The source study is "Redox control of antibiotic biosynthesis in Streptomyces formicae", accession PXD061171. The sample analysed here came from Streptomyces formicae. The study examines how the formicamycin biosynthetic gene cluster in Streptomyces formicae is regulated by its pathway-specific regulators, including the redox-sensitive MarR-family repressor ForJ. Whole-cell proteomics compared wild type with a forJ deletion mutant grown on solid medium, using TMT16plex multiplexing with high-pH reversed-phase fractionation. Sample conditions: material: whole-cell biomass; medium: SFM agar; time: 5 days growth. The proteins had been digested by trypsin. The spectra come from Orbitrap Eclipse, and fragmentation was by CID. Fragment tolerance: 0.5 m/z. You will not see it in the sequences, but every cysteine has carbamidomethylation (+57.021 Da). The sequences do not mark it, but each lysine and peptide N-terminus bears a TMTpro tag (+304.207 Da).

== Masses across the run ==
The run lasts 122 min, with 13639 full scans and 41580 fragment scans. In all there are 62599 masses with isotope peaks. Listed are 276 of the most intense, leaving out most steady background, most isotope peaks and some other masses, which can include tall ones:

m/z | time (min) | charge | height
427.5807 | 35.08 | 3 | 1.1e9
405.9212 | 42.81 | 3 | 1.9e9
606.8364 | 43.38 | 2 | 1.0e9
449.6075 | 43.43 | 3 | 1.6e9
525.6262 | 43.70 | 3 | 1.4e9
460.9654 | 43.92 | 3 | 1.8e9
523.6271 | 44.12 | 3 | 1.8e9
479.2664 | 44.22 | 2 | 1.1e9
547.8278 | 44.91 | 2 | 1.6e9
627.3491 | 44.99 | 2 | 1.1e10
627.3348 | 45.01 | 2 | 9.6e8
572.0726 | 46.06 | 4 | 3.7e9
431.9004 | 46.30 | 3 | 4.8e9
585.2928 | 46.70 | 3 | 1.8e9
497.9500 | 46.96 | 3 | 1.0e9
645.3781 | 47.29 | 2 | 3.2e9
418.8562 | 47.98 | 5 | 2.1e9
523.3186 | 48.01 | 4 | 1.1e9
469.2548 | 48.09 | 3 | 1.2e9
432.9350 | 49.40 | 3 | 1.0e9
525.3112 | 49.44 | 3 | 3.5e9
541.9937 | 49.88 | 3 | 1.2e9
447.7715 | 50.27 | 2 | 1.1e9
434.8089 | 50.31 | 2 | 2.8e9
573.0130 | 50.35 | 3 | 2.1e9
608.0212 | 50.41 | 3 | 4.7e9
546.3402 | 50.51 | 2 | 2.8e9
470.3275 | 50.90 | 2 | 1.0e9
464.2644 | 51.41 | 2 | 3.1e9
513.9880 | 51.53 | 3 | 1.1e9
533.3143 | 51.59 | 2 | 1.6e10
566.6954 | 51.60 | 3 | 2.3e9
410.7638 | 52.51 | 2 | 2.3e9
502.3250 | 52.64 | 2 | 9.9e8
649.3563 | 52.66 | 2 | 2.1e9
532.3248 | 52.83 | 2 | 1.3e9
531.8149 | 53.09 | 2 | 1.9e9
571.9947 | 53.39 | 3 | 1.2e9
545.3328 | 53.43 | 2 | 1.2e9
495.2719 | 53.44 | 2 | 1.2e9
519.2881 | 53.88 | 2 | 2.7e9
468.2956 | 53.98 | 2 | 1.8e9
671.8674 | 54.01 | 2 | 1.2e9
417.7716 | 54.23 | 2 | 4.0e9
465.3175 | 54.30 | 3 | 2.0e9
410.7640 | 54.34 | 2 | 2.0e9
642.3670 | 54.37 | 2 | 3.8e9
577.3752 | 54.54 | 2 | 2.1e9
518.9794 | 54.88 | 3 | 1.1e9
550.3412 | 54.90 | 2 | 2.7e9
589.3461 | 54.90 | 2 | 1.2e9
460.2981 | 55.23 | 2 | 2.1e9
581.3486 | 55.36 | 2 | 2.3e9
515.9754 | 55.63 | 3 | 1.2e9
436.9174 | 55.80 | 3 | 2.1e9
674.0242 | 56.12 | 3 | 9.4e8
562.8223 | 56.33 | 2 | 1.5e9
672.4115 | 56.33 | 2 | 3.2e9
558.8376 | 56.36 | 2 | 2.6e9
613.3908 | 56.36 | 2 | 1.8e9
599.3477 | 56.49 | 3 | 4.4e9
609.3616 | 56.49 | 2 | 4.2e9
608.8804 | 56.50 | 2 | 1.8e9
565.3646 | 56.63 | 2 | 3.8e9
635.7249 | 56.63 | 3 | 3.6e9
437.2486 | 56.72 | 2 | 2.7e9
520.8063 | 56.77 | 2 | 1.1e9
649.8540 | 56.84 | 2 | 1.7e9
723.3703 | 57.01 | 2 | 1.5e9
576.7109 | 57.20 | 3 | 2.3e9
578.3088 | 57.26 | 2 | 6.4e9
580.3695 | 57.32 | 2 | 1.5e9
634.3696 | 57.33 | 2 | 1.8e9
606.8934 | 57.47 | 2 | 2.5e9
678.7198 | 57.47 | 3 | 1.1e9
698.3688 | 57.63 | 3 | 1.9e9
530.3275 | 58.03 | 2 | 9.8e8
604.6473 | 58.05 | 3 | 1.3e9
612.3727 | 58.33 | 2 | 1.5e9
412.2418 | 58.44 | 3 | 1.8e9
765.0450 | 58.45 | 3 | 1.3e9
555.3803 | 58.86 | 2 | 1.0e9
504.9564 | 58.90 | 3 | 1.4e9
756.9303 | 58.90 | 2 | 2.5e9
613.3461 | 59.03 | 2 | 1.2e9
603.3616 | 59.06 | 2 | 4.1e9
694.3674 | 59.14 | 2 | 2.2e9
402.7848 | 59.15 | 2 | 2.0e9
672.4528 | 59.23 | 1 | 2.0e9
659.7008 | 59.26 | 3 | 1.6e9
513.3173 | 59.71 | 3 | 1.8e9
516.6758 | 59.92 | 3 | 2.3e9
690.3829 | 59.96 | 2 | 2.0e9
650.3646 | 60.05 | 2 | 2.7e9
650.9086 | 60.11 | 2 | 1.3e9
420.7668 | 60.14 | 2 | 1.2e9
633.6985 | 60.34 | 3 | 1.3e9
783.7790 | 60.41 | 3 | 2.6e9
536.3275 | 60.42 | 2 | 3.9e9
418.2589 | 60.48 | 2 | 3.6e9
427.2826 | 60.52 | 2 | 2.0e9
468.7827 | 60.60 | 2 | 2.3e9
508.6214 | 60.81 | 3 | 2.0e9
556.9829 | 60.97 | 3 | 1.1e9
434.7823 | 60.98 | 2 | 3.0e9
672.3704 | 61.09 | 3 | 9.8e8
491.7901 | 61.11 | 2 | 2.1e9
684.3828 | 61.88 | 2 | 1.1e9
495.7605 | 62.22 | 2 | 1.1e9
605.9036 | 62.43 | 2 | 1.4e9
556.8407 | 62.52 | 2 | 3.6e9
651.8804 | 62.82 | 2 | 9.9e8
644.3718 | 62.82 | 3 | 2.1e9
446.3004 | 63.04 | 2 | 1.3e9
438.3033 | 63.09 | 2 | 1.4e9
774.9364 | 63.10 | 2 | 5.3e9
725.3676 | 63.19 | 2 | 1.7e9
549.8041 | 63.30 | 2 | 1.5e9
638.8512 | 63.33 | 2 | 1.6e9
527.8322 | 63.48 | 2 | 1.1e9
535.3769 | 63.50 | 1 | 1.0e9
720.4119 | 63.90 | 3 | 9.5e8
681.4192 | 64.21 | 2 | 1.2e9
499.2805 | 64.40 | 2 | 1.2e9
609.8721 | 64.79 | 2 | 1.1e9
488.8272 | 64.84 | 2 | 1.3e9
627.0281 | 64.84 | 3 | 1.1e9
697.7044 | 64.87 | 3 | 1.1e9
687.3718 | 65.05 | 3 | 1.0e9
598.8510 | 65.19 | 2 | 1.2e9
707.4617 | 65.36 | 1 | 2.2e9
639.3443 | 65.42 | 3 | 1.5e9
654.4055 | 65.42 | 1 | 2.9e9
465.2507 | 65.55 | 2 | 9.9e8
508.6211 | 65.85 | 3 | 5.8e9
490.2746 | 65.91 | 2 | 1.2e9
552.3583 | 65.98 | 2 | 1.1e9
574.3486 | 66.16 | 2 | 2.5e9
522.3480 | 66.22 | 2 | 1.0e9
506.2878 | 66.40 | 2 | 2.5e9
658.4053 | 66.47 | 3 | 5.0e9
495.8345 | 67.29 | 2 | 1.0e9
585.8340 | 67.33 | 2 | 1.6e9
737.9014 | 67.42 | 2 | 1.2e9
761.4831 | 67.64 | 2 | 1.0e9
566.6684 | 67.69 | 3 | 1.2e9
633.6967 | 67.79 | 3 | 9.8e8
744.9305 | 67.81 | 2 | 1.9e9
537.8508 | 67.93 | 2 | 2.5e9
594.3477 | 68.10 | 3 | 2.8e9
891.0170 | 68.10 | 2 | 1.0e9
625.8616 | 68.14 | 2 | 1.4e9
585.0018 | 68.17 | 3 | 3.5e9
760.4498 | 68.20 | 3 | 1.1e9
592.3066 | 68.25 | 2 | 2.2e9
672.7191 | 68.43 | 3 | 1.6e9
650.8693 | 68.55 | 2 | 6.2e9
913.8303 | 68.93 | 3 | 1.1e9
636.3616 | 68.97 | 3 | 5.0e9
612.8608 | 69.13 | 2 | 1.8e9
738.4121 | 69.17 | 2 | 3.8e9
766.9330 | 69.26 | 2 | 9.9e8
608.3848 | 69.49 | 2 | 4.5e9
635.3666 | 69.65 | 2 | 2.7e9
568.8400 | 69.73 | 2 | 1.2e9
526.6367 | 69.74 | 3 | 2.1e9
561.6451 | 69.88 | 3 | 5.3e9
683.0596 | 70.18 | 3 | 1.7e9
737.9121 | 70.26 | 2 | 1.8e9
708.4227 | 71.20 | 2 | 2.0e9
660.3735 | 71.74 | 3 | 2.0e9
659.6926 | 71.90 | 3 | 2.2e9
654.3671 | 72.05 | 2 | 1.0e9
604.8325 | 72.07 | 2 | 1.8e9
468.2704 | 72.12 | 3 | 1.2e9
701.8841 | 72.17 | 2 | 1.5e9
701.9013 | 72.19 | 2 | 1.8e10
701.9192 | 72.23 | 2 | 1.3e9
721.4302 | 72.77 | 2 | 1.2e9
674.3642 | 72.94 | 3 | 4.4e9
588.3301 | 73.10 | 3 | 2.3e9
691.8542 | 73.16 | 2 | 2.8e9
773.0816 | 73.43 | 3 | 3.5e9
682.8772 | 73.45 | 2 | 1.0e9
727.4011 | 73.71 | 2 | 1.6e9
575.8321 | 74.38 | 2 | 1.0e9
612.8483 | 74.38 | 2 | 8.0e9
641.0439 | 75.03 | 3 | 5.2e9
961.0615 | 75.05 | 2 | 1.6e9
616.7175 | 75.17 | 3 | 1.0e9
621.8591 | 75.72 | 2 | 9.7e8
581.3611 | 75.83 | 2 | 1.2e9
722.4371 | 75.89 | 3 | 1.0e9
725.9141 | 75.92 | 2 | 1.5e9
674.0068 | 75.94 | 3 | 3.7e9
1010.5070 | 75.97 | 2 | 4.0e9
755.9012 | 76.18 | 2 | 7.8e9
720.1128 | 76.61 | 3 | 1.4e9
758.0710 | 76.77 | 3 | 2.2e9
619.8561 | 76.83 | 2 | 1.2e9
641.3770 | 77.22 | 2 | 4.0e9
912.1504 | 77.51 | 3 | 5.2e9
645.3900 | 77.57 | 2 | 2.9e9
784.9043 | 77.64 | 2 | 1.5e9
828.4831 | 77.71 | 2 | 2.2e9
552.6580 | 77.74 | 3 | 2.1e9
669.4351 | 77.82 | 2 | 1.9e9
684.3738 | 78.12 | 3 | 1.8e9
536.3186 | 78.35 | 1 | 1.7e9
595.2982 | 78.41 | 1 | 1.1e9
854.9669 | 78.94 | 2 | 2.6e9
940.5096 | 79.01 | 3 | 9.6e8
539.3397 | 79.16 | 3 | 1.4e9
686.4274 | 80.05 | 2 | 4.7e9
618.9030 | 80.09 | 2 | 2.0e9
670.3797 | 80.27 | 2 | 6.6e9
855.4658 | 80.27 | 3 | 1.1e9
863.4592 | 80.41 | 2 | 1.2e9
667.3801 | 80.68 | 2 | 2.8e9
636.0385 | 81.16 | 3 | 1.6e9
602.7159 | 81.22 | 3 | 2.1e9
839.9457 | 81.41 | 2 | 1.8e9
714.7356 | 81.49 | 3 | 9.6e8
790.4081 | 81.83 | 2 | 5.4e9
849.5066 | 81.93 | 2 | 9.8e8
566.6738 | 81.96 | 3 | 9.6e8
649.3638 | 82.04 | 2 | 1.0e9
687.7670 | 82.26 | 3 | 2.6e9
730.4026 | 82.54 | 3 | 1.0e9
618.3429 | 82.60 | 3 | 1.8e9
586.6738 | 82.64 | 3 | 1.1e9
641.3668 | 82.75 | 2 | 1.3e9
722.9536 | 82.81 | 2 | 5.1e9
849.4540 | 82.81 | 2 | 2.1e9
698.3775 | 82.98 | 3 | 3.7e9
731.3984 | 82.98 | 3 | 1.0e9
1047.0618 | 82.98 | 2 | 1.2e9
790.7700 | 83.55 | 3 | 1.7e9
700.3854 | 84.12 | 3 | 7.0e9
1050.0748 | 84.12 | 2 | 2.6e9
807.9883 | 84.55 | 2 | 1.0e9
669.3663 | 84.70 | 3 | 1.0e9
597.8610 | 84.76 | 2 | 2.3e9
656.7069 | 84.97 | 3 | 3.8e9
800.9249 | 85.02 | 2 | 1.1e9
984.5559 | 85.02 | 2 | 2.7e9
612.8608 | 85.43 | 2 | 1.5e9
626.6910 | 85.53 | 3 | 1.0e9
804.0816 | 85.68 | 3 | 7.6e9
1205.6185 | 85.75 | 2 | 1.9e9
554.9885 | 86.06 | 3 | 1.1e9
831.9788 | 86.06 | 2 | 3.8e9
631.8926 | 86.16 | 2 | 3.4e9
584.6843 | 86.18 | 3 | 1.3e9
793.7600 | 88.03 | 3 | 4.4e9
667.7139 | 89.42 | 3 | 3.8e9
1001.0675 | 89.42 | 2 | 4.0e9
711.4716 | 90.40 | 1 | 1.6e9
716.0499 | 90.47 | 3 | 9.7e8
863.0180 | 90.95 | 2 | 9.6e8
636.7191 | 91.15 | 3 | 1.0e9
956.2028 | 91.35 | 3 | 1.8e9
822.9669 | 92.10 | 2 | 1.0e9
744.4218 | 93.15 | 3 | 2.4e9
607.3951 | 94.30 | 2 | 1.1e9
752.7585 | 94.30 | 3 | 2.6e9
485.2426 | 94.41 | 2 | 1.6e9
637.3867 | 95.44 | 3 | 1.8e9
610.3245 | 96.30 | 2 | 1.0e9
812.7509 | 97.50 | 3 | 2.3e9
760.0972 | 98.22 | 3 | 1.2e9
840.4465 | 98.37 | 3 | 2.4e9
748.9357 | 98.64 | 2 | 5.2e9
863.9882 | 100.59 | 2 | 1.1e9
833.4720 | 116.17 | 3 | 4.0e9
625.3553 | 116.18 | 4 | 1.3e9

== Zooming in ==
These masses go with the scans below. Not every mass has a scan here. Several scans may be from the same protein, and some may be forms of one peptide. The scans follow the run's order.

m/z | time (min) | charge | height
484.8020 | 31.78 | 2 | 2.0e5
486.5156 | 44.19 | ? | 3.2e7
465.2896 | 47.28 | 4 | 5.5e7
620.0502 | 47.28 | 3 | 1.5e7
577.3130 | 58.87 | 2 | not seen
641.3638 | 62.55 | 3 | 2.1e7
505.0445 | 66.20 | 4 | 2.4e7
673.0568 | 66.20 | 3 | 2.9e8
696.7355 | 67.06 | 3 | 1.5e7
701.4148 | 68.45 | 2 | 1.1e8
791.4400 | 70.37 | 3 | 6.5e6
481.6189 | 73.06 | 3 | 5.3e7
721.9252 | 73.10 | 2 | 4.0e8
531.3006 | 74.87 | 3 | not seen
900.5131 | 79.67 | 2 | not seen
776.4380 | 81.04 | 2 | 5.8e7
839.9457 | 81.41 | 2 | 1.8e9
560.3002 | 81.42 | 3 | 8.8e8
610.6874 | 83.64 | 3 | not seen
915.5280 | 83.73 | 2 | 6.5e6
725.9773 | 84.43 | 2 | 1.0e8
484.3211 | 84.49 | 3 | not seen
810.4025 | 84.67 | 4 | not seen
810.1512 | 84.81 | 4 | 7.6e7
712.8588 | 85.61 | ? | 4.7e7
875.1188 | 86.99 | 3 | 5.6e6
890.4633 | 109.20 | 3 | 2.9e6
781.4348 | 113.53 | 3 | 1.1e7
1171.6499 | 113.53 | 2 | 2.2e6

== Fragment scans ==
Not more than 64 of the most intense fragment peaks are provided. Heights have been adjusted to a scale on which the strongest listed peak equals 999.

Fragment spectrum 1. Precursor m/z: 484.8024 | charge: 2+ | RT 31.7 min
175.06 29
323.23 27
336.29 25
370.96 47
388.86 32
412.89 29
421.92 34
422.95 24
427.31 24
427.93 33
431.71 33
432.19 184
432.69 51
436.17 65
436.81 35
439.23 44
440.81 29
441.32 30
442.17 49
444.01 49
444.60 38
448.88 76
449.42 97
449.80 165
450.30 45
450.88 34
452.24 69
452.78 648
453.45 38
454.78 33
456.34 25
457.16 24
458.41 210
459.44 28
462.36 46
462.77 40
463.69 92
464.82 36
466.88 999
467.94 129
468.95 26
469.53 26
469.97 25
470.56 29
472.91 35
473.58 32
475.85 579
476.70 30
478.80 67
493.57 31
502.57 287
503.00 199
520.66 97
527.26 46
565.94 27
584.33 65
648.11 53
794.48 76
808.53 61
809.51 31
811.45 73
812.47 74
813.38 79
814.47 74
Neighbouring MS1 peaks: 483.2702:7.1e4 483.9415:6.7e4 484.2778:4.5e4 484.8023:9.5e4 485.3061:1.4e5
Match: none found

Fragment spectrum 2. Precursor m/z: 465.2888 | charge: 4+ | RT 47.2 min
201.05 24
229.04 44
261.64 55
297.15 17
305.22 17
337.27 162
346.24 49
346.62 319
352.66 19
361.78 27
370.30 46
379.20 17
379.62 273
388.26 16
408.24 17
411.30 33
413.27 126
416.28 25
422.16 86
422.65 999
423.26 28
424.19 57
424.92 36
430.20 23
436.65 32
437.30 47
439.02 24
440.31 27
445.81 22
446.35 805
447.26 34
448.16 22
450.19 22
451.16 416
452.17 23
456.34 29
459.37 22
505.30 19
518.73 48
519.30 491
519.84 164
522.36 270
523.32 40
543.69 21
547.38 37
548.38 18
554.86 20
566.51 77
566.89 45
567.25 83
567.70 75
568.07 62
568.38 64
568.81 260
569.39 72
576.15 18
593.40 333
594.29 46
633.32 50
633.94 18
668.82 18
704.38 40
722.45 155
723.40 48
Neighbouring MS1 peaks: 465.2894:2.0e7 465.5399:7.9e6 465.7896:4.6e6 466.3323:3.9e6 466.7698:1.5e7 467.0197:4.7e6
Match: KYHVEAAK (firm, 99%)
Protein: Hydrogenase expression protein HypF (KY5_5548, A0A291QGB9)
Marked peaks:
451.16	y1
522.36	y2
593.40	y3
722.45	y4
361.78	y4++
411.30	y5++
519.30	b3++
568.81	b4++
379.62	b4+++
422.65	b5+++
446.35	b6+++
452.17	y1 isotope
523.32	y2 isotope
594.29	y3 isotope
723.40	y4 isotope

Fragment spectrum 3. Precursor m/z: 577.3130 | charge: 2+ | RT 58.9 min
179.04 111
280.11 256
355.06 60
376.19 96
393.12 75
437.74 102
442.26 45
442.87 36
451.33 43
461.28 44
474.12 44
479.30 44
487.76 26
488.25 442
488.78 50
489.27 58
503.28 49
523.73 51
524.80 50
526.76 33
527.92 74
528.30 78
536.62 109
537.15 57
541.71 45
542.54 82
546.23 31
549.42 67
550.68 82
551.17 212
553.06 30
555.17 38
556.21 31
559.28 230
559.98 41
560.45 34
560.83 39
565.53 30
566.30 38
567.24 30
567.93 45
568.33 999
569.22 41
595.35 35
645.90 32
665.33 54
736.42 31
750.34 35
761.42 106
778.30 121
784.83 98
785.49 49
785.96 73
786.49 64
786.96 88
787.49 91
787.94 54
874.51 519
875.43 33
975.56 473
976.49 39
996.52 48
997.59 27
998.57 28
Match: AIGSQLTC (firm, 98%)
Protein: GMP synthase [glutamine-hydrolyzing] (guaA, A0ABY3WJW7)
Marked peaks:
179.04	y1
280.11	y2
393.12	y3
665.33	y6
778.30	y7
376.19	b1
761.42	b5
874.51	b6
975.56	b7
503.28	y4-H2O
528.30	b3-H2O
461.28	a2
568.33	precursor-H2O++
875.43	b6 isotope
976.49	b7 isotope

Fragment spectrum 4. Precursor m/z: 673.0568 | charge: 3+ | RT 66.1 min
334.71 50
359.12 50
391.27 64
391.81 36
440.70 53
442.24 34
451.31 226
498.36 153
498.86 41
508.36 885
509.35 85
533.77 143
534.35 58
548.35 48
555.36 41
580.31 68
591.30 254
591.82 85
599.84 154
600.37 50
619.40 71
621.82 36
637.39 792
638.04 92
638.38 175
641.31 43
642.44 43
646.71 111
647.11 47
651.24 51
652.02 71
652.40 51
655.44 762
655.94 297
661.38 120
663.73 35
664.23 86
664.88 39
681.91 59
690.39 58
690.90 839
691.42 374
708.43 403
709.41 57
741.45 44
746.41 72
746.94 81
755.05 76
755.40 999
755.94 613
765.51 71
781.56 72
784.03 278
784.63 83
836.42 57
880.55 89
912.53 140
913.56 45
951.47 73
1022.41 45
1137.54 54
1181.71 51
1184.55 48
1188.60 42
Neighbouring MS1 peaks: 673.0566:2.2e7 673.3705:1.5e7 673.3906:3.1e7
Match: HILIVDADQAEGK (firm, 99%)
Protein: DsbA family protein (J4032_23465, A0ABY3WU88)
Marked peaks:
451.31	y1
508.36	y2
637.39	y3
708.43	y4
836.42	y5
951.47	y6
1137.54	y8
442.24	b1
555.36	b2
334.71	b3++
781.56	b4
391.27	b4++
880.55	b5
498.36	b6++
533.77	b7++
1181.71	b8
591.30	b8++
655.44	b9++
690.90	b10++
755.40	b11++
784.03	b12++
690.39	y4-H2O
509.35	y2 isotope
709.41	y4 isotope

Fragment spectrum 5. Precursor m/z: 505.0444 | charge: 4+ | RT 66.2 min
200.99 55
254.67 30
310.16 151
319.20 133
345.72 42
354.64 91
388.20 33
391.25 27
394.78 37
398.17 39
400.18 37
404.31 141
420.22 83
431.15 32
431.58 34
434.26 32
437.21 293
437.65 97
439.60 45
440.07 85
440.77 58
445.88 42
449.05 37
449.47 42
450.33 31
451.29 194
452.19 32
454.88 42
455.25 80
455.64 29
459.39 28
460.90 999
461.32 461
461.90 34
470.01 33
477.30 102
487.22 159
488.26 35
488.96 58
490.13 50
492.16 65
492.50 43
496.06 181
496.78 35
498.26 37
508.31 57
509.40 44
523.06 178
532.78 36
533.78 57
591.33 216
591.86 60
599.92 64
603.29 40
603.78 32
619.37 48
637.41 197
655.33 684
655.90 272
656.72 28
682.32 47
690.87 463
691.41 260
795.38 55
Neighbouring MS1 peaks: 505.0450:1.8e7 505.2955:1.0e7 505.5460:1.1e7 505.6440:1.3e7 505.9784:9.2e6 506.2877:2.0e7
The same neutral mass as scan 4, in a different charge state and at about the same time. The peaks in common include that scan's b8++, b9++, b10++, y1, y2 and y3.
Match: HILIVDADQAEGK (firm, 99%)
Protein: DsbA family protein (J4032_23465, A0ABY3WU88)
Marked peaks:
451.29	y1
508.31	y2
637.41	y3
319.20	y3++
354.64	y4++
591.33	b8++
655.33	b9++
690.87	b10++
452.19	y1 isotope

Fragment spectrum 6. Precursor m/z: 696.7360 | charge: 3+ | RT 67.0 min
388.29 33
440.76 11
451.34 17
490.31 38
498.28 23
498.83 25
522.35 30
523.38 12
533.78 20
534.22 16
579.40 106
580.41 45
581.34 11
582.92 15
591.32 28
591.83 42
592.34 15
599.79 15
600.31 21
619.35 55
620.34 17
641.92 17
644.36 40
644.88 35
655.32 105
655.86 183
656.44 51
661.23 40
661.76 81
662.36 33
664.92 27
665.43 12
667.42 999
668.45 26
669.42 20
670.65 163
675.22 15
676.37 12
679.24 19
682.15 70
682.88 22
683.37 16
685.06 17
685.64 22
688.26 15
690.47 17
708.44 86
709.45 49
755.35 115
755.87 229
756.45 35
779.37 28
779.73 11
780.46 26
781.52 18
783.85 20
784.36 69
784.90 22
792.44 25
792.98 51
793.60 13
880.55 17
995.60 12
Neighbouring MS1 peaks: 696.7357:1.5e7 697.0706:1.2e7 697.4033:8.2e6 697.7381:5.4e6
Relative to scan 4, this peptide measures about 71.04 Da heavier. The peaks in common include scan 4's b8++, b9++ and b11++. Shifted by that mass: scan 4's y1 to 522.35 (y2 here), y2 to 579.40 (y3 here), y3 to 708.44 (y4 here), y4 to 779.37 (y5 here).
Match: HILIVDADQAEGKA (firm, 99%)
Protein: DsbA family protein (J4032_23465, A0ABY3WU88)
Marked peaks:
522.35	y2
579.40	y3
708.44	y4
779.37	y5
591.32	b8++
655.86	b9++
755.87	b11++
667.42	b13+++
523.38	y2 isotope
580.41	y3 isotope
709.45	y4 isotope

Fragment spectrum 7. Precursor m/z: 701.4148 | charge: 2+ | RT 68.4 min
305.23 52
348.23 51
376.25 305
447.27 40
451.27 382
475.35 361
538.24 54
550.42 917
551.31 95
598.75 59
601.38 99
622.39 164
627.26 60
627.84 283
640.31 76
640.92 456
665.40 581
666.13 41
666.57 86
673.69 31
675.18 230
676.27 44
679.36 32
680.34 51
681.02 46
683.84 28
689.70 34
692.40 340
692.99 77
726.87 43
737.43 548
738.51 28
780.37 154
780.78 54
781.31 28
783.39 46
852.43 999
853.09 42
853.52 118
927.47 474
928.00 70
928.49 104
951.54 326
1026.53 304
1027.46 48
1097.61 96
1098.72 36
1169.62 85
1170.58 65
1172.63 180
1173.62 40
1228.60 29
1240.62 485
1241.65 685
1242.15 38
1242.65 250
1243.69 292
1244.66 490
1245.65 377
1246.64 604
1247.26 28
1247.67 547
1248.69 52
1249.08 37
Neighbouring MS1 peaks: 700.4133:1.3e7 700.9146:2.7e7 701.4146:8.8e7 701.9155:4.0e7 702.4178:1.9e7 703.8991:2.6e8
Match: AVFDDVK (firm, 99%)
Protein: Secreted protein (KY5_4662c, A0A291QD17)
Marked peaks:
451.27	y1
550.42	y2
665.40	y3
780.37	y4
927.47	y5
1026.53	y6
376.25	b1
475.35	b2
622.39	b3
737.43	b4
852.43	b5
951.54	b6
348.23	a1
447.27	a2
692.40	precursor-H2O++
551.31	y2 isotope
738.51	b4 isotope
1027.46	y6 isotope

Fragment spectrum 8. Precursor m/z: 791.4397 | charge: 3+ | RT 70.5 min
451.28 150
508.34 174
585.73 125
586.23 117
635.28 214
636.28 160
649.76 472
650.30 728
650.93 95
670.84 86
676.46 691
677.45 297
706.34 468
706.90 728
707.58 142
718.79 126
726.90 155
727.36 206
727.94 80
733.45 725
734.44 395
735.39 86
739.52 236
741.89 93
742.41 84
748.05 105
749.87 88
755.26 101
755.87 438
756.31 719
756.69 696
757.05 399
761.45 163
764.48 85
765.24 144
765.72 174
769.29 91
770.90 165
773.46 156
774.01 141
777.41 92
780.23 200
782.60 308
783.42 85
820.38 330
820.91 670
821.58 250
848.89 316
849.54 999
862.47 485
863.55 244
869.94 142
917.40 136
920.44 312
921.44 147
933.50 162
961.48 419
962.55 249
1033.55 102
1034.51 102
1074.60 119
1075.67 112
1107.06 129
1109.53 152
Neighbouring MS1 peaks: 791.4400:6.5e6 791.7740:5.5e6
Match: NTDIGDLHQIVEGPAGK (firm, 99%)
Protein: Hydrogenase expression protein HypF (KY5_5548, A0A291QGB9)
Marked peaks:
451.28	y1
508.34	y2
676.46	y4
733.45	y5
862.47	y6
1074.60	y8
670.84	y10++
727.36	y11++
869.94	y14++
635.28	b3
920.44	b6
1033.55	b7
585.73	b8++
650.30	b9++
706.34	b10++
756.31	b11++
820.91	b12++
848.89	b13++
777.41	a5
961.48	y7 or b16++
677.45	y4 isotope
734.44	y5 isotope
863.55	y6 isotope
921.44	b6 isotope

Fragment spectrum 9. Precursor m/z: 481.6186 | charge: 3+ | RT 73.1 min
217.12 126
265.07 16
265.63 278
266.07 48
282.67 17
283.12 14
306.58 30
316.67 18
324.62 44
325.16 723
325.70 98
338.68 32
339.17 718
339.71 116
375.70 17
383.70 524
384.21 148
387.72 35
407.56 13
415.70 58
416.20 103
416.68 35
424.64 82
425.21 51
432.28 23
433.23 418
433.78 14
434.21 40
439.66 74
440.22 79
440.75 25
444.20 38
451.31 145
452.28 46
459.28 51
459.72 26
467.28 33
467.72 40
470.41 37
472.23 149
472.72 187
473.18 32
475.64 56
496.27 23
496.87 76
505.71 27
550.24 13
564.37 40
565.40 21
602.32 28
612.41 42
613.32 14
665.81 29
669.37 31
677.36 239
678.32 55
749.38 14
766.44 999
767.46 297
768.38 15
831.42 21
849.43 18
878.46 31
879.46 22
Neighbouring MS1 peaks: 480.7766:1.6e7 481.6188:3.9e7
Match: QPFPGPGLGIR (good, 90%)
Protein: GMP synthase [glutamine-hydrolyzing] (guaA, A0ABY3WJW7)
Marked peaks:
612.41	y6
669.37	y7
766.44	y8
383.70	y8++
433.23	b1
217.12	b1++
265.63	b2++
677.36	b3
339.17	b3++
831.42	b5
416.20	b5++
613.32	y6 isotope
678.32	b3 isotope
767.46	y8 isotope

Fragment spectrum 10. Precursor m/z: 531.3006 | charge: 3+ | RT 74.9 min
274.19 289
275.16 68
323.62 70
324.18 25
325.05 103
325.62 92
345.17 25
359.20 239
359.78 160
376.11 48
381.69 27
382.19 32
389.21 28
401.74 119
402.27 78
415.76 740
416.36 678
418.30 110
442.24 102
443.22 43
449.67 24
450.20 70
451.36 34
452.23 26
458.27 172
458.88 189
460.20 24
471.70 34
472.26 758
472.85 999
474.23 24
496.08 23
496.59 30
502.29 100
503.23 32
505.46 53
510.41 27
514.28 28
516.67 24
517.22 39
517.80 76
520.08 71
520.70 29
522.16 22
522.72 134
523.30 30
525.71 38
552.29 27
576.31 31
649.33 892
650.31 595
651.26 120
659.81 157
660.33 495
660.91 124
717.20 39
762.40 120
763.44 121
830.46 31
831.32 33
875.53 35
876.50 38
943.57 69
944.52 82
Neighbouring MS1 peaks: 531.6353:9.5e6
Match: HFGALLPYDVR (firm, 99%)
Protein: Chaperone protein HtpG (KY5_5619c, A0A291QGJ1)
Marked peaks:
274.19	y2
389.21	y3
552.29	y4
649.33	y5
325.05	y5++
762.40	y6
381.69	y6++
875.53	y7
502.29	y9++
442.24	b1
359.20	b4++
830.46	b5
415.76	b5++
943.57	b6
472.26	b6++
660.33	b9++

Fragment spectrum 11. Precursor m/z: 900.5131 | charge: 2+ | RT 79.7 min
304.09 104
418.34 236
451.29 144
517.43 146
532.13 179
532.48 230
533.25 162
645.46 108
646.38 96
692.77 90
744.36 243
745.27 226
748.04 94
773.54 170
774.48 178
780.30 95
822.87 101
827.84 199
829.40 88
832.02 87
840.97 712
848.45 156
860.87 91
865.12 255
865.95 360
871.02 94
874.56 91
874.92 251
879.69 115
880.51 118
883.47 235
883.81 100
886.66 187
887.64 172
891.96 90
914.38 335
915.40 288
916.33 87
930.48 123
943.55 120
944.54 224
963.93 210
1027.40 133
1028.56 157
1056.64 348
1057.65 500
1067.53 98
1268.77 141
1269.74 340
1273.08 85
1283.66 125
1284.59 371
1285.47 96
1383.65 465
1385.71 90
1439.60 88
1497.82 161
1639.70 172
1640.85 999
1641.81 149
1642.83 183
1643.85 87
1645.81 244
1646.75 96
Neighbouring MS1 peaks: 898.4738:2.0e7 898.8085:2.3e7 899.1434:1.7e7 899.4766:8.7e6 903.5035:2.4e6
Match: LVQQIGLPDVEER (firm, 99%)
Protein: Iron-sulfur cluster assembly protein SufD (KY5_1845c, A0A291Q5V2)
Marked peaks:
304.09	y2
532.48	y4
744.36	y6
914.38	y8
1027.40	y9
1283.66	y11
418.34	b1
517.43	b2
645.46	b3
773.54	b4
886.66	b5
943.55	b6
1056.64	b7
1268.77	b9

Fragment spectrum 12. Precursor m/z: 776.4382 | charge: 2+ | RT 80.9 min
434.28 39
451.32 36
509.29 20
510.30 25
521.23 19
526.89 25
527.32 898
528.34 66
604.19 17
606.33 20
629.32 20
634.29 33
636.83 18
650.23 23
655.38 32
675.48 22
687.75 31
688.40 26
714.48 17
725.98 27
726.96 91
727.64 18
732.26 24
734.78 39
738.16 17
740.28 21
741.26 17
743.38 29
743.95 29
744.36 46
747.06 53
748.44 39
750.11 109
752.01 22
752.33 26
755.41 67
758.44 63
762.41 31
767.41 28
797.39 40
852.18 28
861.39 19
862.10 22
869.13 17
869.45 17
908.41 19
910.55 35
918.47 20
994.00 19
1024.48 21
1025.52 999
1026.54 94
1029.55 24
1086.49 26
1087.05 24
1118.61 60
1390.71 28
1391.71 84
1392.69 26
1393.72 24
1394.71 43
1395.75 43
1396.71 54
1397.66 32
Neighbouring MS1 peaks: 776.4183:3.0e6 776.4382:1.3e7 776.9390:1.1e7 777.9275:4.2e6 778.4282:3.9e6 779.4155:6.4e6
Match: ESLYLDPLAAR (firm, 99%)
Protein: Altered inheritance of mitochondria protein 6 (KY5_0770c, A0A291Q2Q2)
Marked peaks:
527.32	y5
755.41	y7
918.47	y8
1118.61	y10
434.28	b1
521.23	b2
634.29	b3
797.39	b4
910.55	b5
1025.52	b6
509.29	y5-H2O
510.30	y5-NH3
606.33	a3
767.41	precursor-H2O++
528.34	y5 isotope
1026.54	b6 isotope

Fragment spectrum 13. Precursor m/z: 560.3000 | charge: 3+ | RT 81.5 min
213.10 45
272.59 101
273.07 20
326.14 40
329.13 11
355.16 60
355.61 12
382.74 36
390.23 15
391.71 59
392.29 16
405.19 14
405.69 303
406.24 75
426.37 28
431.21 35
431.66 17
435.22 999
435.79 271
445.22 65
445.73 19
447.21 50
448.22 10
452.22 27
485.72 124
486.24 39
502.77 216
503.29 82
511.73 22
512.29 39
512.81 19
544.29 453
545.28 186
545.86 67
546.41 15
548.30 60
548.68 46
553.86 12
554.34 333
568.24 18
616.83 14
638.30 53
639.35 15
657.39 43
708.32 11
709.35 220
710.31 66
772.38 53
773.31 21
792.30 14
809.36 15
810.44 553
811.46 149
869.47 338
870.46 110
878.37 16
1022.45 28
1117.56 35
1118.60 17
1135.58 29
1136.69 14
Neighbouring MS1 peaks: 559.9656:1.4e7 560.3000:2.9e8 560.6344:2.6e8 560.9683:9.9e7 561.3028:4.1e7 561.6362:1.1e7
Match: FWATPDLPGSQR (firm, 99%)
Protein: Altered inheritance of mitochondria protein 6 (KY5_0770c, A0A291Q2Q2)
Marked peaks:
447.21	y4
544.29	y5
272.59	y5++
657.39	y6
772.38	y7
869.47	y8
435.22	y8++
485.72	y9++
452.22	b1
638.30	b2
709.35	b3
810.44	b4
405.69	b4++
1022.45	b6
511.73	b6++
1135.58	b7
426.37	y8-H2O++
502.77	b6-H2O++
1117.56	b7-H2O
554.34	precursor-H2O+++
448.22	y4 isotope
545.28	y5 isotope
710.31	b3 isotope
773.31	y7 isotope
811.46	b4 isotope
870.46	y8 isotope
1118.60	b7-H2O isotope
1136.69	b7 isotope

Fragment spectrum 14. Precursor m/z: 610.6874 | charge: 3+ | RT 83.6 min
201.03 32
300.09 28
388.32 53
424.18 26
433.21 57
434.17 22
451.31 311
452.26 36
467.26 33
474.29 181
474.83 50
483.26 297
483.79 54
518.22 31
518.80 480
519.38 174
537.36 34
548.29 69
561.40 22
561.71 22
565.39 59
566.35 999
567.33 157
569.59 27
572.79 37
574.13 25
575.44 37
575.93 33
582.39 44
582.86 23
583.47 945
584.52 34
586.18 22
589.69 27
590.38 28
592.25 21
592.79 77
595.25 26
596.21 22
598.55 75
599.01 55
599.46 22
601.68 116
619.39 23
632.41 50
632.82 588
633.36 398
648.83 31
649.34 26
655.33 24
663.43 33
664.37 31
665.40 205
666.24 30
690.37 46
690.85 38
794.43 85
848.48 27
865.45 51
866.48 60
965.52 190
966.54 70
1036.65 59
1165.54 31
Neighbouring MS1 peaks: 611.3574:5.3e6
Match: VVFDTVAEVDK (firm, 99%)
Protein: RelA/SpoT domain protein (KY5_6240, A0A291QI73)
Marked peaks:
451.31	y1
566.35	y2
665.40	y3
794.43	y4
865.45	y5
866.48	b5
965.52	b6
1036.65	b7
518.80	b7++
1165.54	b8
583.47	b8++
632.82	b9++
690.37	b10++
548.29	y2-H2O
632.41	b3-H2O
483.26	b6++ or y6++
452.26	y1 isotope
567.33	y2 isotope
666.24	y3 isotope
966.54	b6 isotope

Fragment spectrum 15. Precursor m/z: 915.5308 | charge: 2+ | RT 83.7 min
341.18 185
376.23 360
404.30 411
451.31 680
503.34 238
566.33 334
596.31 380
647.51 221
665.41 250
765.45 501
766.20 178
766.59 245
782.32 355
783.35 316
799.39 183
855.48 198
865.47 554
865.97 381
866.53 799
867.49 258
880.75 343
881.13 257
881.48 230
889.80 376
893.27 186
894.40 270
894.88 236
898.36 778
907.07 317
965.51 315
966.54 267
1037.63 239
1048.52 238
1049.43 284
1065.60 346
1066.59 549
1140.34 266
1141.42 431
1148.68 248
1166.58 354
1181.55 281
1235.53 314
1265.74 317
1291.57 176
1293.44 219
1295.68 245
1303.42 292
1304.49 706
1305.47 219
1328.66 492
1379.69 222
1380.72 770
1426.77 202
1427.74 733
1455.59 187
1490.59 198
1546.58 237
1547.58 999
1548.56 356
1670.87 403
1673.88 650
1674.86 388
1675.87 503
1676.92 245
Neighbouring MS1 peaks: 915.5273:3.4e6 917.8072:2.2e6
The same neutral mass as scan 14, at another charge and at about the same time. The peaks in common include that scan's b5, b6, y1, y2, y3 and y5.
Match: VVFDTVAEVDK (firm, 99%)
Protein: RelA/SpoT domain protein (KY5_6240, A0A291QI73)
Marked peaks:
451.31	y1
566.33	y2
665.41	y3
865.47	y5
1065.60	y7
1426.77	y10
404.30	b1
503.34	b2
765.45	b4
866.53	b5
965.51	b6
1379.69	b10
1048.52	y7-NH3
376.23	a1
867.49	b5 isotope

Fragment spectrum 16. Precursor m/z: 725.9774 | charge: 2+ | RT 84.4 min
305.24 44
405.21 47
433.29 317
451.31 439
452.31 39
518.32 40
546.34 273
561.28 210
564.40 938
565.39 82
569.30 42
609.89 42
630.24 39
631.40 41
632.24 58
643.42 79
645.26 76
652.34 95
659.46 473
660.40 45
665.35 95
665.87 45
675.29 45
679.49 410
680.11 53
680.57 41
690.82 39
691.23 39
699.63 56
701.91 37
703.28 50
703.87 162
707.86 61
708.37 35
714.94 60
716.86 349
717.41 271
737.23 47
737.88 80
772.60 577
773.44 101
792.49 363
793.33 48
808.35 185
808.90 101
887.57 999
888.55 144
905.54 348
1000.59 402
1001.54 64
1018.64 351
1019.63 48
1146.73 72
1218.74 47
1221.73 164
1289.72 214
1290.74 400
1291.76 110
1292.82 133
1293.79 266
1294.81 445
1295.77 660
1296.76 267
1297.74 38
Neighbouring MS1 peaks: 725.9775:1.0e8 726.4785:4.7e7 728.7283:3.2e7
Match: QLLIDIK (firm, 99%)
Protein: Altered inheritance of mitochondria protein 6 (KY5_0770c, A0A291Q2Q2)
Marked peaks:
451.31	y1
564.40	y2
679.49	y3
792.49	y4
905.54	y5
1018.64	y6
433.29	b1
546.34	b2
659.46	b3
772.60	b4
887.57	b5
1000.59	b6
405.21	a1
518.32	a2
631.40	a3
716.86	precursor-H2O++
452.31	y1 isotope
565.39	y2 isotope
660.40	b3 isotope
773.44	b4 isotope
793.33	y4 isotope
1001.54	b6 isotope
1019.63	y6 isotope

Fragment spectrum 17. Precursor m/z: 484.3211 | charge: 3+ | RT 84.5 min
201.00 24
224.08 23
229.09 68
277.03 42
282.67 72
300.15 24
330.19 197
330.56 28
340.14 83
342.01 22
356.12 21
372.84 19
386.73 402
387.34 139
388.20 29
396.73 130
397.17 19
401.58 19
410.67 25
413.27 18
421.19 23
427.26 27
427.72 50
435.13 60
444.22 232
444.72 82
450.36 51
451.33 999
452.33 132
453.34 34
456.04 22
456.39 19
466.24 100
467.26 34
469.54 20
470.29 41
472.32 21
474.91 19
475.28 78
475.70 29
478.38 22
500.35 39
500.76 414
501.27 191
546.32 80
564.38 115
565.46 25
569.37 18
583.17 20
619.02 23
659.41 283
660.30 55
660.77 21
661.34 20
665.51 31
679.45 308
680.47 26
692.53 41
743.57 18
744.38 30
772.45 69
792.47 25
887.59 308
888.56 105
Same neutral mass as scan 16, in a different charge state and at about the same time. The peaks in common include that scan's b2, b3, b4, b5, y1, y2, y3 and y4.
Match: QLLIDIK (firm, 98%)
Protein: Altered inheritance of mitochondria protein 6 (KY5_0770c, A0A291Q2Q2)
Marked peaks:
451.33	y1
564.38	y2
282.67	y2++
679.45	y3
340.14	y3++
792.47	y4
396.73	y4++
546.32	b2
659.41	b3
330.19	b3++
772.45	b4
386.73	b4++
887.59	b5
444.22	b5++
500.76	b6++
452.33	y1 isotope
565.46	y2 isotope
660.30	b3 isotope
680.47	y3 isotope
888.56	b5 isotope

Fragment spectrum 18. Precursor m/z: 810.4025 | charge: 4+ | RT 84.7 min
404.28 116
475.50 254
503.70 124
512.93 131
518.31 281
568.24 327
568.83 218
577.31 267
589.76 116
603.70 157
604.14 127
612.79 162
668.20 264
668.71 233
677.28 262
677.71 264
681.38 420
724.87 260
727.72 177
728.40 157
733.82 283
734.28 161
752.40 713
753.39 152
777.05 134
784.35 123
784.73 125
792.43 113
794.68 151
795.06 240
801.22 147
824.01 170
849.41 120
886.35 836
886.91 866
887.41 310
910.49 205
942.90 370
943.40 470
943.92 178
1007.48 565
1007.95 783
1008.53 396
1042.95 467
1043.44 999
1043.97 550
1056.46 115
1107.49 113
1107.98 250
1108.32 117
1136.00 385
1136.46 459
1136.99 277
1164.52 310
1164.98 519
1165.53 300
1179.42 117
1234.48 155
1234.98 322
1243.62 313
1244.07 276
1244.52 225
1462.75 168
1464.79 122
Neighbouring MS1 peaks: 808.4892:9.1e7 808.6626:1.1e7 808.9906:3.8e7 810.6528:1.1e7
Match: VNYAGTGGEAELFGLYITDAGQHQEHR selected as M+1 (firm, 99%)
Protein: Iron-sulfur cluster assembly protein SufD (KY5_1845c, A0A291Q5V2)
Marked peaks:
589.76	y10++
784.73	y13++
886.91	y15++
943.40	y16++
1007.95	y17++
1043.44	y18++
1107.98	y19++
1136.00	y20++
1164.52	y21++
777.05	y21+++
1243.62	y23++
404.28	b1
518.31	b2
681.38	b3
752.40	b4
910.49	b6
792.43	b5-NH3
753.39	b4 isotope

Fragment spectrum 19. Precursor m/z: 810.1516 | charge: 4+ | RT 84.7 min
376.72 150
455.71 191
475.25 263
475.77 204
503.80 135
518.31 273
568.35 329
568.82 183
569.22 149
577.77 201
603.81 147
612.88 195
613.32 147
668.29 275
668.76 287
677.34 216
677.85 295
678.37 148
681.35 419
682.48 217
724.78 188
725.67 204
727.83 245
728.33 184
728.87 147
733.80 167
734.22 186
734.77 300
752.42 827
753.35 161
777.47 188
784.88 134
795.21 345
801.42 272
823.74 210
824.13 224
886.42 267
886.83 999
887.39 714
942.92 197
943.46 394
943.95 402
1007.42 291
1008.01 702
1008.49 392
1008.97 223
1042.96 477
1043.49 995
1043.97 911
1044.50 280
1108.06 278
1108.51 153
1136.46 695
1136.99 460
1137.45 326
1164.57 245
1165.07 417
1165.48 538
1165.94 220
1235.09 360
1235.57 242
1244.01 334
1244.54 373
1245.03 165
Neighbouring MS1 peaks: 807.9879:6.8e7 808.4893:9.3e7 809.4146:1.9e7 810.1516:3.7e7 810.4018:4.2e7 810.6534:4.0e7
Match: VNYAGTGGEAELFGLYITDAGQHQEHR (good, 90%)
Protein: Iron-sulfur cluster assembly protein SufD (KY5_1845c, A0A291Q5V2)
Marked peaks:
727.83	y12++
784.88	y13++
886.83	y15++
943.46	y16++
1043.49	y18++
1164.57	y21++
1244.01	y23++
518.31	b2
681.35	b3
752.42	b4
1007.42	y17++ or b8-NH3
1136.46	y20++ or b9-NH3
682.48	b3 isotope
753.35	b4 isotope

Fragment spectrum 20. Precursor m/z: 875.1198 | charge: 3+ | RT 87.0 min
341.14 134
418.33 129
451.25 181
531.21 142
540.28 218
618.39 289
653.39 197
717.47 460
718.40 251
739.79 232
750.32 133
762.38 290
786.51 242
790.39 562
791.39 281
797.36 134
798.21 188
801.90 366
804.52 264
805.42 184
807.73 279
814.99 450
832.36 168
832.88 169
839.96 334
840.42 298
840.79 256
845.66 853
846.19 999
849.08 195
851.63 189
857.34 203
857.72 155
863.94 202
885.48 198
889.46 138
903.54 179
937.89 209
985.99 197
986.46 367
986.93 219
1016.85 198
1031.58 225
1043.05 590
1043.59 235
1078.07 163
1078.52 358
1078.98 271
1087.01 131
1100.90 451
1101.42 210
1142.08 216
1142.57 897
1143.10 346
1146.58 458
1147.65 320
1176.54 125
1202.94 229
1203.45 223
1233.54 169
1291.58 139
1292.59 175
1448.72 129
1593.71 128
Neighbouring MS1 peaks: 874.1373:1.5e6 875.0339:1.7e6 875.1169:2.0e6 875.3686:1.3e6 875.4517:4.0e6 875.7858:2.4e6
Match: LTVVSVQDWDDTAVHIAQHNA (firm, 99%)
Protein: Iron-sulfur cluster assembly protein SufD (KY5_1845c, A0A291Q5V2)
Marked peaks:
341.14	y3
540.28	y5
653.39	y6
790.39	y7
889.46	y8
531.21	y10++
1176.54	y11
1291.58	y12
739.79	y13++
418.33	b1
618.39	b3
717.47	b4
804.52	b5
903.54	b6
1031.58	b7
1146.58	b8
832.88	b12++
986.46	b15++
1043.05	b16++
1078.52	b17++
1142.57	b18++
807.73	b19+++
845.66	b20+++
451.25	y4-H2O
786.51	b5-H2O
885.48	b6-H2O
718.40	b4 isotope
791.39	y7 isotope
1147.65	b8 isotope

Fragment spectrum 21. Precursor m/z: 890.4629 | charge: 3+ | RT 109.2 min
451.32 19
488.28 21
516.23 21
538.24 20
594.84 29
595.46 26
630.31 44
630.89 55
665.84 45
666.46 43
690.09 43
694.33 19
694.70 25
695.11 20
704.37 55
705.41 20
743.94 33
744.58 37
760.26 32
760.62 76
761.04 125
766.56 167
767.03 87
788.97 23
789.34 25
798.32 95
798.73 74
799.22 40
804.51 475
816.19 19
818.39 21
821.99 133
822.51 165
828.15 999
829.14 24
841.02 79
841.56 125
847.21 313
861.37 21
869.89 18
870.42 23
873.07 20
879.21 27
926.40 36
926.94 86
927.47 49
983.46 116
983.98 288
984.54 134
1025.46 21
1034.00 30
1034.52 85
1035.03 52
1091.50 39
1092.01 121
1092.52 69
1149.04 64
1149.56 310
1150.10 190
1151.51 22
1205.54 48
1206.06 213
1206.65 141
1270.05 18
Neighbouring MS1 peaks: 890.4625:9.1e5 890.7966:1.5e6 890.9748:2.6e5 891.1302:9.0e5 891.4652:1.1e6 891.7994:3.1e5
Match: DAVWGELLAAGVDHLNTDDLAGL (good, 90%)
Protein: Altered inheritance of mitochondria protein 6 (KY5_0770c, A0A291Q2Q2)
Marked peaks:
488.28	y5
704.37	y7
818.39	y8
798.32	y16++
743.94	b12++
926.94	b15++
983.98	b16++
1034.52	b17++
1092.01	b18++
1149.56	b19++
1206.06	b20++
705.41	y7 isotope

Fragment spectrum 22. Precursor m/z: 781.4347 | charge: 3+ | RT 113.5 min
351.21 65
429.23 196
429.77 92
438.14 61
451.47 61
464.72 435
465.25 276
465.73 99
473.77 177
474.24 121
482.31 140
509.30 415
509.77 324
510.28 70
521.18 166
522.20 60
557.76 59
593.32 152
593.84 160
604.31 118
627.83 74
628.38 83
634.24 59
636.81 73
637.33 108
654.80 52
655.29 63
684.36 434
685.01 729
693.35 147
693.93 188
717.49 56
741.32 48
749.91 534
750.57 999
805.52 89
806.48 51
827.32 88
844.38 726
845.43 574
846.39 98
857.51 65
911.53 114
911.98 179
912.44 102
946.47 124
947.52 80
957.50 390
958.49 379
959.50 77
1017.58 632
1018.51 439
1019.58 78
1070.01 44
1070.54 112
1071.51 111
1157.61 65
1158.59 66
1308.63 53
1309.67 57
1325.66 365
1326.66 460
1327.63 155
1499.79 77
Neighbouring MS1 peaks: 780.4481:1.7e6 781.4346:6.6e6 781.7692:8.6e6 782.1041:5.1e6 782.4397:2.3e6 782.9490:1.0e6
Match: LADLGTAAPASLIPLISDNW (firm, 99%)
Protein: Altered inheritance of mitochondria protein 6 (KY5_0770c, A0A291Q2Q2)
Marked peaks:
521.18	y4
634.24	y5
844.38	y7
957.50	y8
1070.54	y9
1157.61	y10
1325.66	y12
604.31	b3
717.49	b4
946.47	b7
473.77	b7++
1017.58	b8
509.30	b8++
593.84	b10++
637.33	b11++
693.35	b12++
749.91	b13++
911.98	b16++
827.32	y7-NH3
1308.63	y12-NH3
857.51	b6-H2O
627.83	b11-H2O++
684.36	b12-H2O++
522.20	y4 isotope
947.52	b7 isotope
1018.51	b8 isotope

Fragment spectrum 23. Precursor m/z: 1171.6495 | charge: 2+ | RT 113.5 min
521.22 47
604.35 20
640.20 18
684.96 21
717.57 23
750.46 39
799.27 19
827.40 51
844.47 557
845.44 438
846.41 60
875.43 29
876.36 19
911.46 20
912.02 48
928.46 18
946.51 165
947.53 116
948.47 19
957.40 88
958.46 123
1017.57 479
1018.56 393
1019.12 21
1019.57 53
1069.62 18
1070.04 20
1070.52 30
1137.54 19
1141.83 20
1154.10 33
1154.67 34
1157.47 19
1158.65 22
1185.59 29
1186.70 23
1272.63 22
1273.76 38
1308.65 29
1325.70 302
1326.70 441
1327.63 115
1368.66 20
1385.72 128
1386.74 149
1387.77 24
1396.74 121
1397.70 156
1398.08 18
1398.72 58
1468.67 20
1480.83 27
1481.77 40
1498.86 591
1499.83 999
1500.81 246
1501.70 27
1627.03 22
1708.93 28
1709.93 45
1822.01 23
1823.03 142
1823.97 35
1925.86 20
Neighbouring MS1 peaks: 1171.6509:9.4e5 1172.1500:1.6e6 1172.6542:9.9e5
Same neutral mass as scan 22, at another charge and at about the same time. Shared peaks include that scan's b4, b7, b8, y4, y7, y8, y9 and y12.
Match: LADLGTAAPASLIPLISDNW (firm, 99%)
Protein: Altered inheritance of mitochondria protein 6 (KY5_0770c, A0A291Q2Q2)
Marked peaks:
521.22	y4
844.47	y7
957.40	y8
1070.52	y9
1325.70	y12
1396.74	y13
604.35	b3
717.57	b4
875.43	b6
946.51	b7
1017.57	b8
1185.59	b10
1272.63	b11
1385.72	b12
1498.86	b13
1708.93	b15
1822.01	b16
827.40	y7-NH3
1308.65	y12-NH3
928.46	b7-H2O
1480.83	b13-H2O
876.36	b6 isotope
947.53	b7 isotope
1018.56	b8 isotope
1186.70	b10 isotope

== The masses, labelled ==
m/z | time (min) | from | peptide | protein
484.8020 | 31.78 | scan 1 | unassigned | -
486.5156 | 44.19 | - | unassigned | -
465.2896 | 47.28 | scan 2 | KYHVEAAK | Hydrogenase expression protein HypF (A0A291QGB9)
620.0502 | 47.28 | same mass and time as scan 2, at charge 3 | KYHVEAAK | Hydrogenase expression protein HypF (A0A291QGB9)
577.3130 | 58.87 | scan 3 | AIGSQLTC | guaA
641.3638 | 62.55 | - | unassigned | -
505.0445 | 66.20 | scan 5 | HILIVDADQAEGK | DsbA family protein (A0ABY3WU88)
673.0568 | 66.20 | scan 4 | HILIVDADQAEGK | DsbA family protein (A0ABY3WU88)
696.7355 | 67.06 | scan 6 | HILIVDADQAEGKA | DsbA family protein (A0ABY3WU88)
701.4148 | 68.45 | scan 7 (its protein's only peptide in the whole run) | AVFDDVK | Secreted protein (A0A291QD17) (rests on one peptide)
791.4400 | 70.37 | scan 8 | NTDIGDLHQIVEGPAGK | Hydrogenase expression protein HypF (A0A291QGB9)
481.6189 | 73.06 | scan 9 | QPFPGPGLGIR | guaA
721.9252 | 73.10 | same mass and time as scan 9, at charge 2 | QPFPGPGLGIR | guaA
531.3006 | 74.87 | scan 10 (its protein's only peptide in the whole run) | HFGALLPYDVR | Chaperone protein HtpG (A0A291QGJ1) (rests on one peptide)
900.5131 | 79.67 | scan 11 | LVQQIGLPDVEER | Iron-sulfur cluster assembly protein SufD (A0A291Q5V2)
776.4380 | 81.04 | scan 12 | ESLYLDPLAAR | Altered inheritance of mitochondria protein 6 (A0A291Q2Q2)
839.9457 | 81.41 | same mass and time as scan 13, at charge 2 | FWATPDLPGSQR | Altered inheritance of mitochondria protein 6 (A0A291Q2Q2)
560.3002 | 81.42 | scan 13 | FWATPDLPGSQR | Altered inheritance of mitochondria protein 6 (A0A291Q2Q2)
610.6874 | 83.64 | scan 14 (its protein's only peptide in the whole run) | VVFDTVAEVDK | RelA/SpoT domain protein (A0A291QI73) (rests on one peptide)
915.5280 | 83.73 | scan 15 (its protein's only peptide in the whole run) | VVFDTVAEVDK | RelA/SpoT domain protein (A0A291QI73) (rests on one peptide)
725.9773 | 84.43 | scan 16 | QLLIDIK | Altered inheritance of mitochondria protein 6 (A0A291Q2Q2)
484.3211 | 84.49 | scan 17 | QLLIDIK | Altered inheritance of mitochondria protein 6 (A0A291Q2Q2)
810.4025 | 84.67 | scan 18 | VNYAGTGGEAELFGLYITDAGQHQEHR selected as M+1 | Iron-sulfur cluster assembly protein SufD (A0A291Q5V2)
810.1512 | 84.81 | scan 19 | VNYAGTGGEAELFGLYITDAGQHQEHR | Iron-sulfur cluster assembly protein SufD (A0A291Q5V2)
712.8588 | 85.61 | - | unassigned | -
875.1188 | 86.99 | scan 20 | LTVVSVQDWDDTAVHIAQHNA | Iron-sulfur cluster assembly protein SufD (A0A291Q5V2)
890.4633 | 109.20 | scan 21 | DAVWGELLAAGVDHLNTDDLAGL | Altered inheritance of mitochondria protein 6 (A0A291Q2Q2)
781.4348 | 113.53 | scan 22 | LADLGTAAPASLIPLISDNW | Altered inheritance of mitochondria protein 6 (A0A291Q2Q2)
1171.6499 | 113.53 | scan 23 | LADLGTAAPASLIPLISDNW | Altered inheritance of mitochondria protein 6 (A0A291Q2Q2)

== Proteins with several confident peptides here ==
- Scans 2 and 8: 2 peptides of Hydrogenase expression protein HypF (KY5_5548, A0A291QGB9). These scans cover residues 366-390 of its 461 residues.
- Scans 3 and 9: 2 peptides of GMP synthase [glutamine-hydrolyzing] (guaA, A0ABY3WJW7). These scans cover residues 251-258 and 409-419 of its 534 residues.
- Scans 4, 5 and 6: 2 peptides of DsbA family protein (J4032_23465, A0ABY3WU88). These scans cover residues 117-130 of its 174 residues.
- Scans 11, 18, 19 and 20: 3 peptides of Iron-sulfur cluster assembly protein SufD (KY5_1845c, A0A291Q5V2). These scans cover residues 181-201, 227-253 and 367-379 of its 393 residues.
- Scans 12, 13, 16, 17, 21, 22 and 23: 5 peptides of Altered inheritance of mitochondria protein 6 (KY5_0770c, A0A291Q2Q2). These scans cover residues 94-104, 122-128, 190-209 and 245-279 of its 288 residues.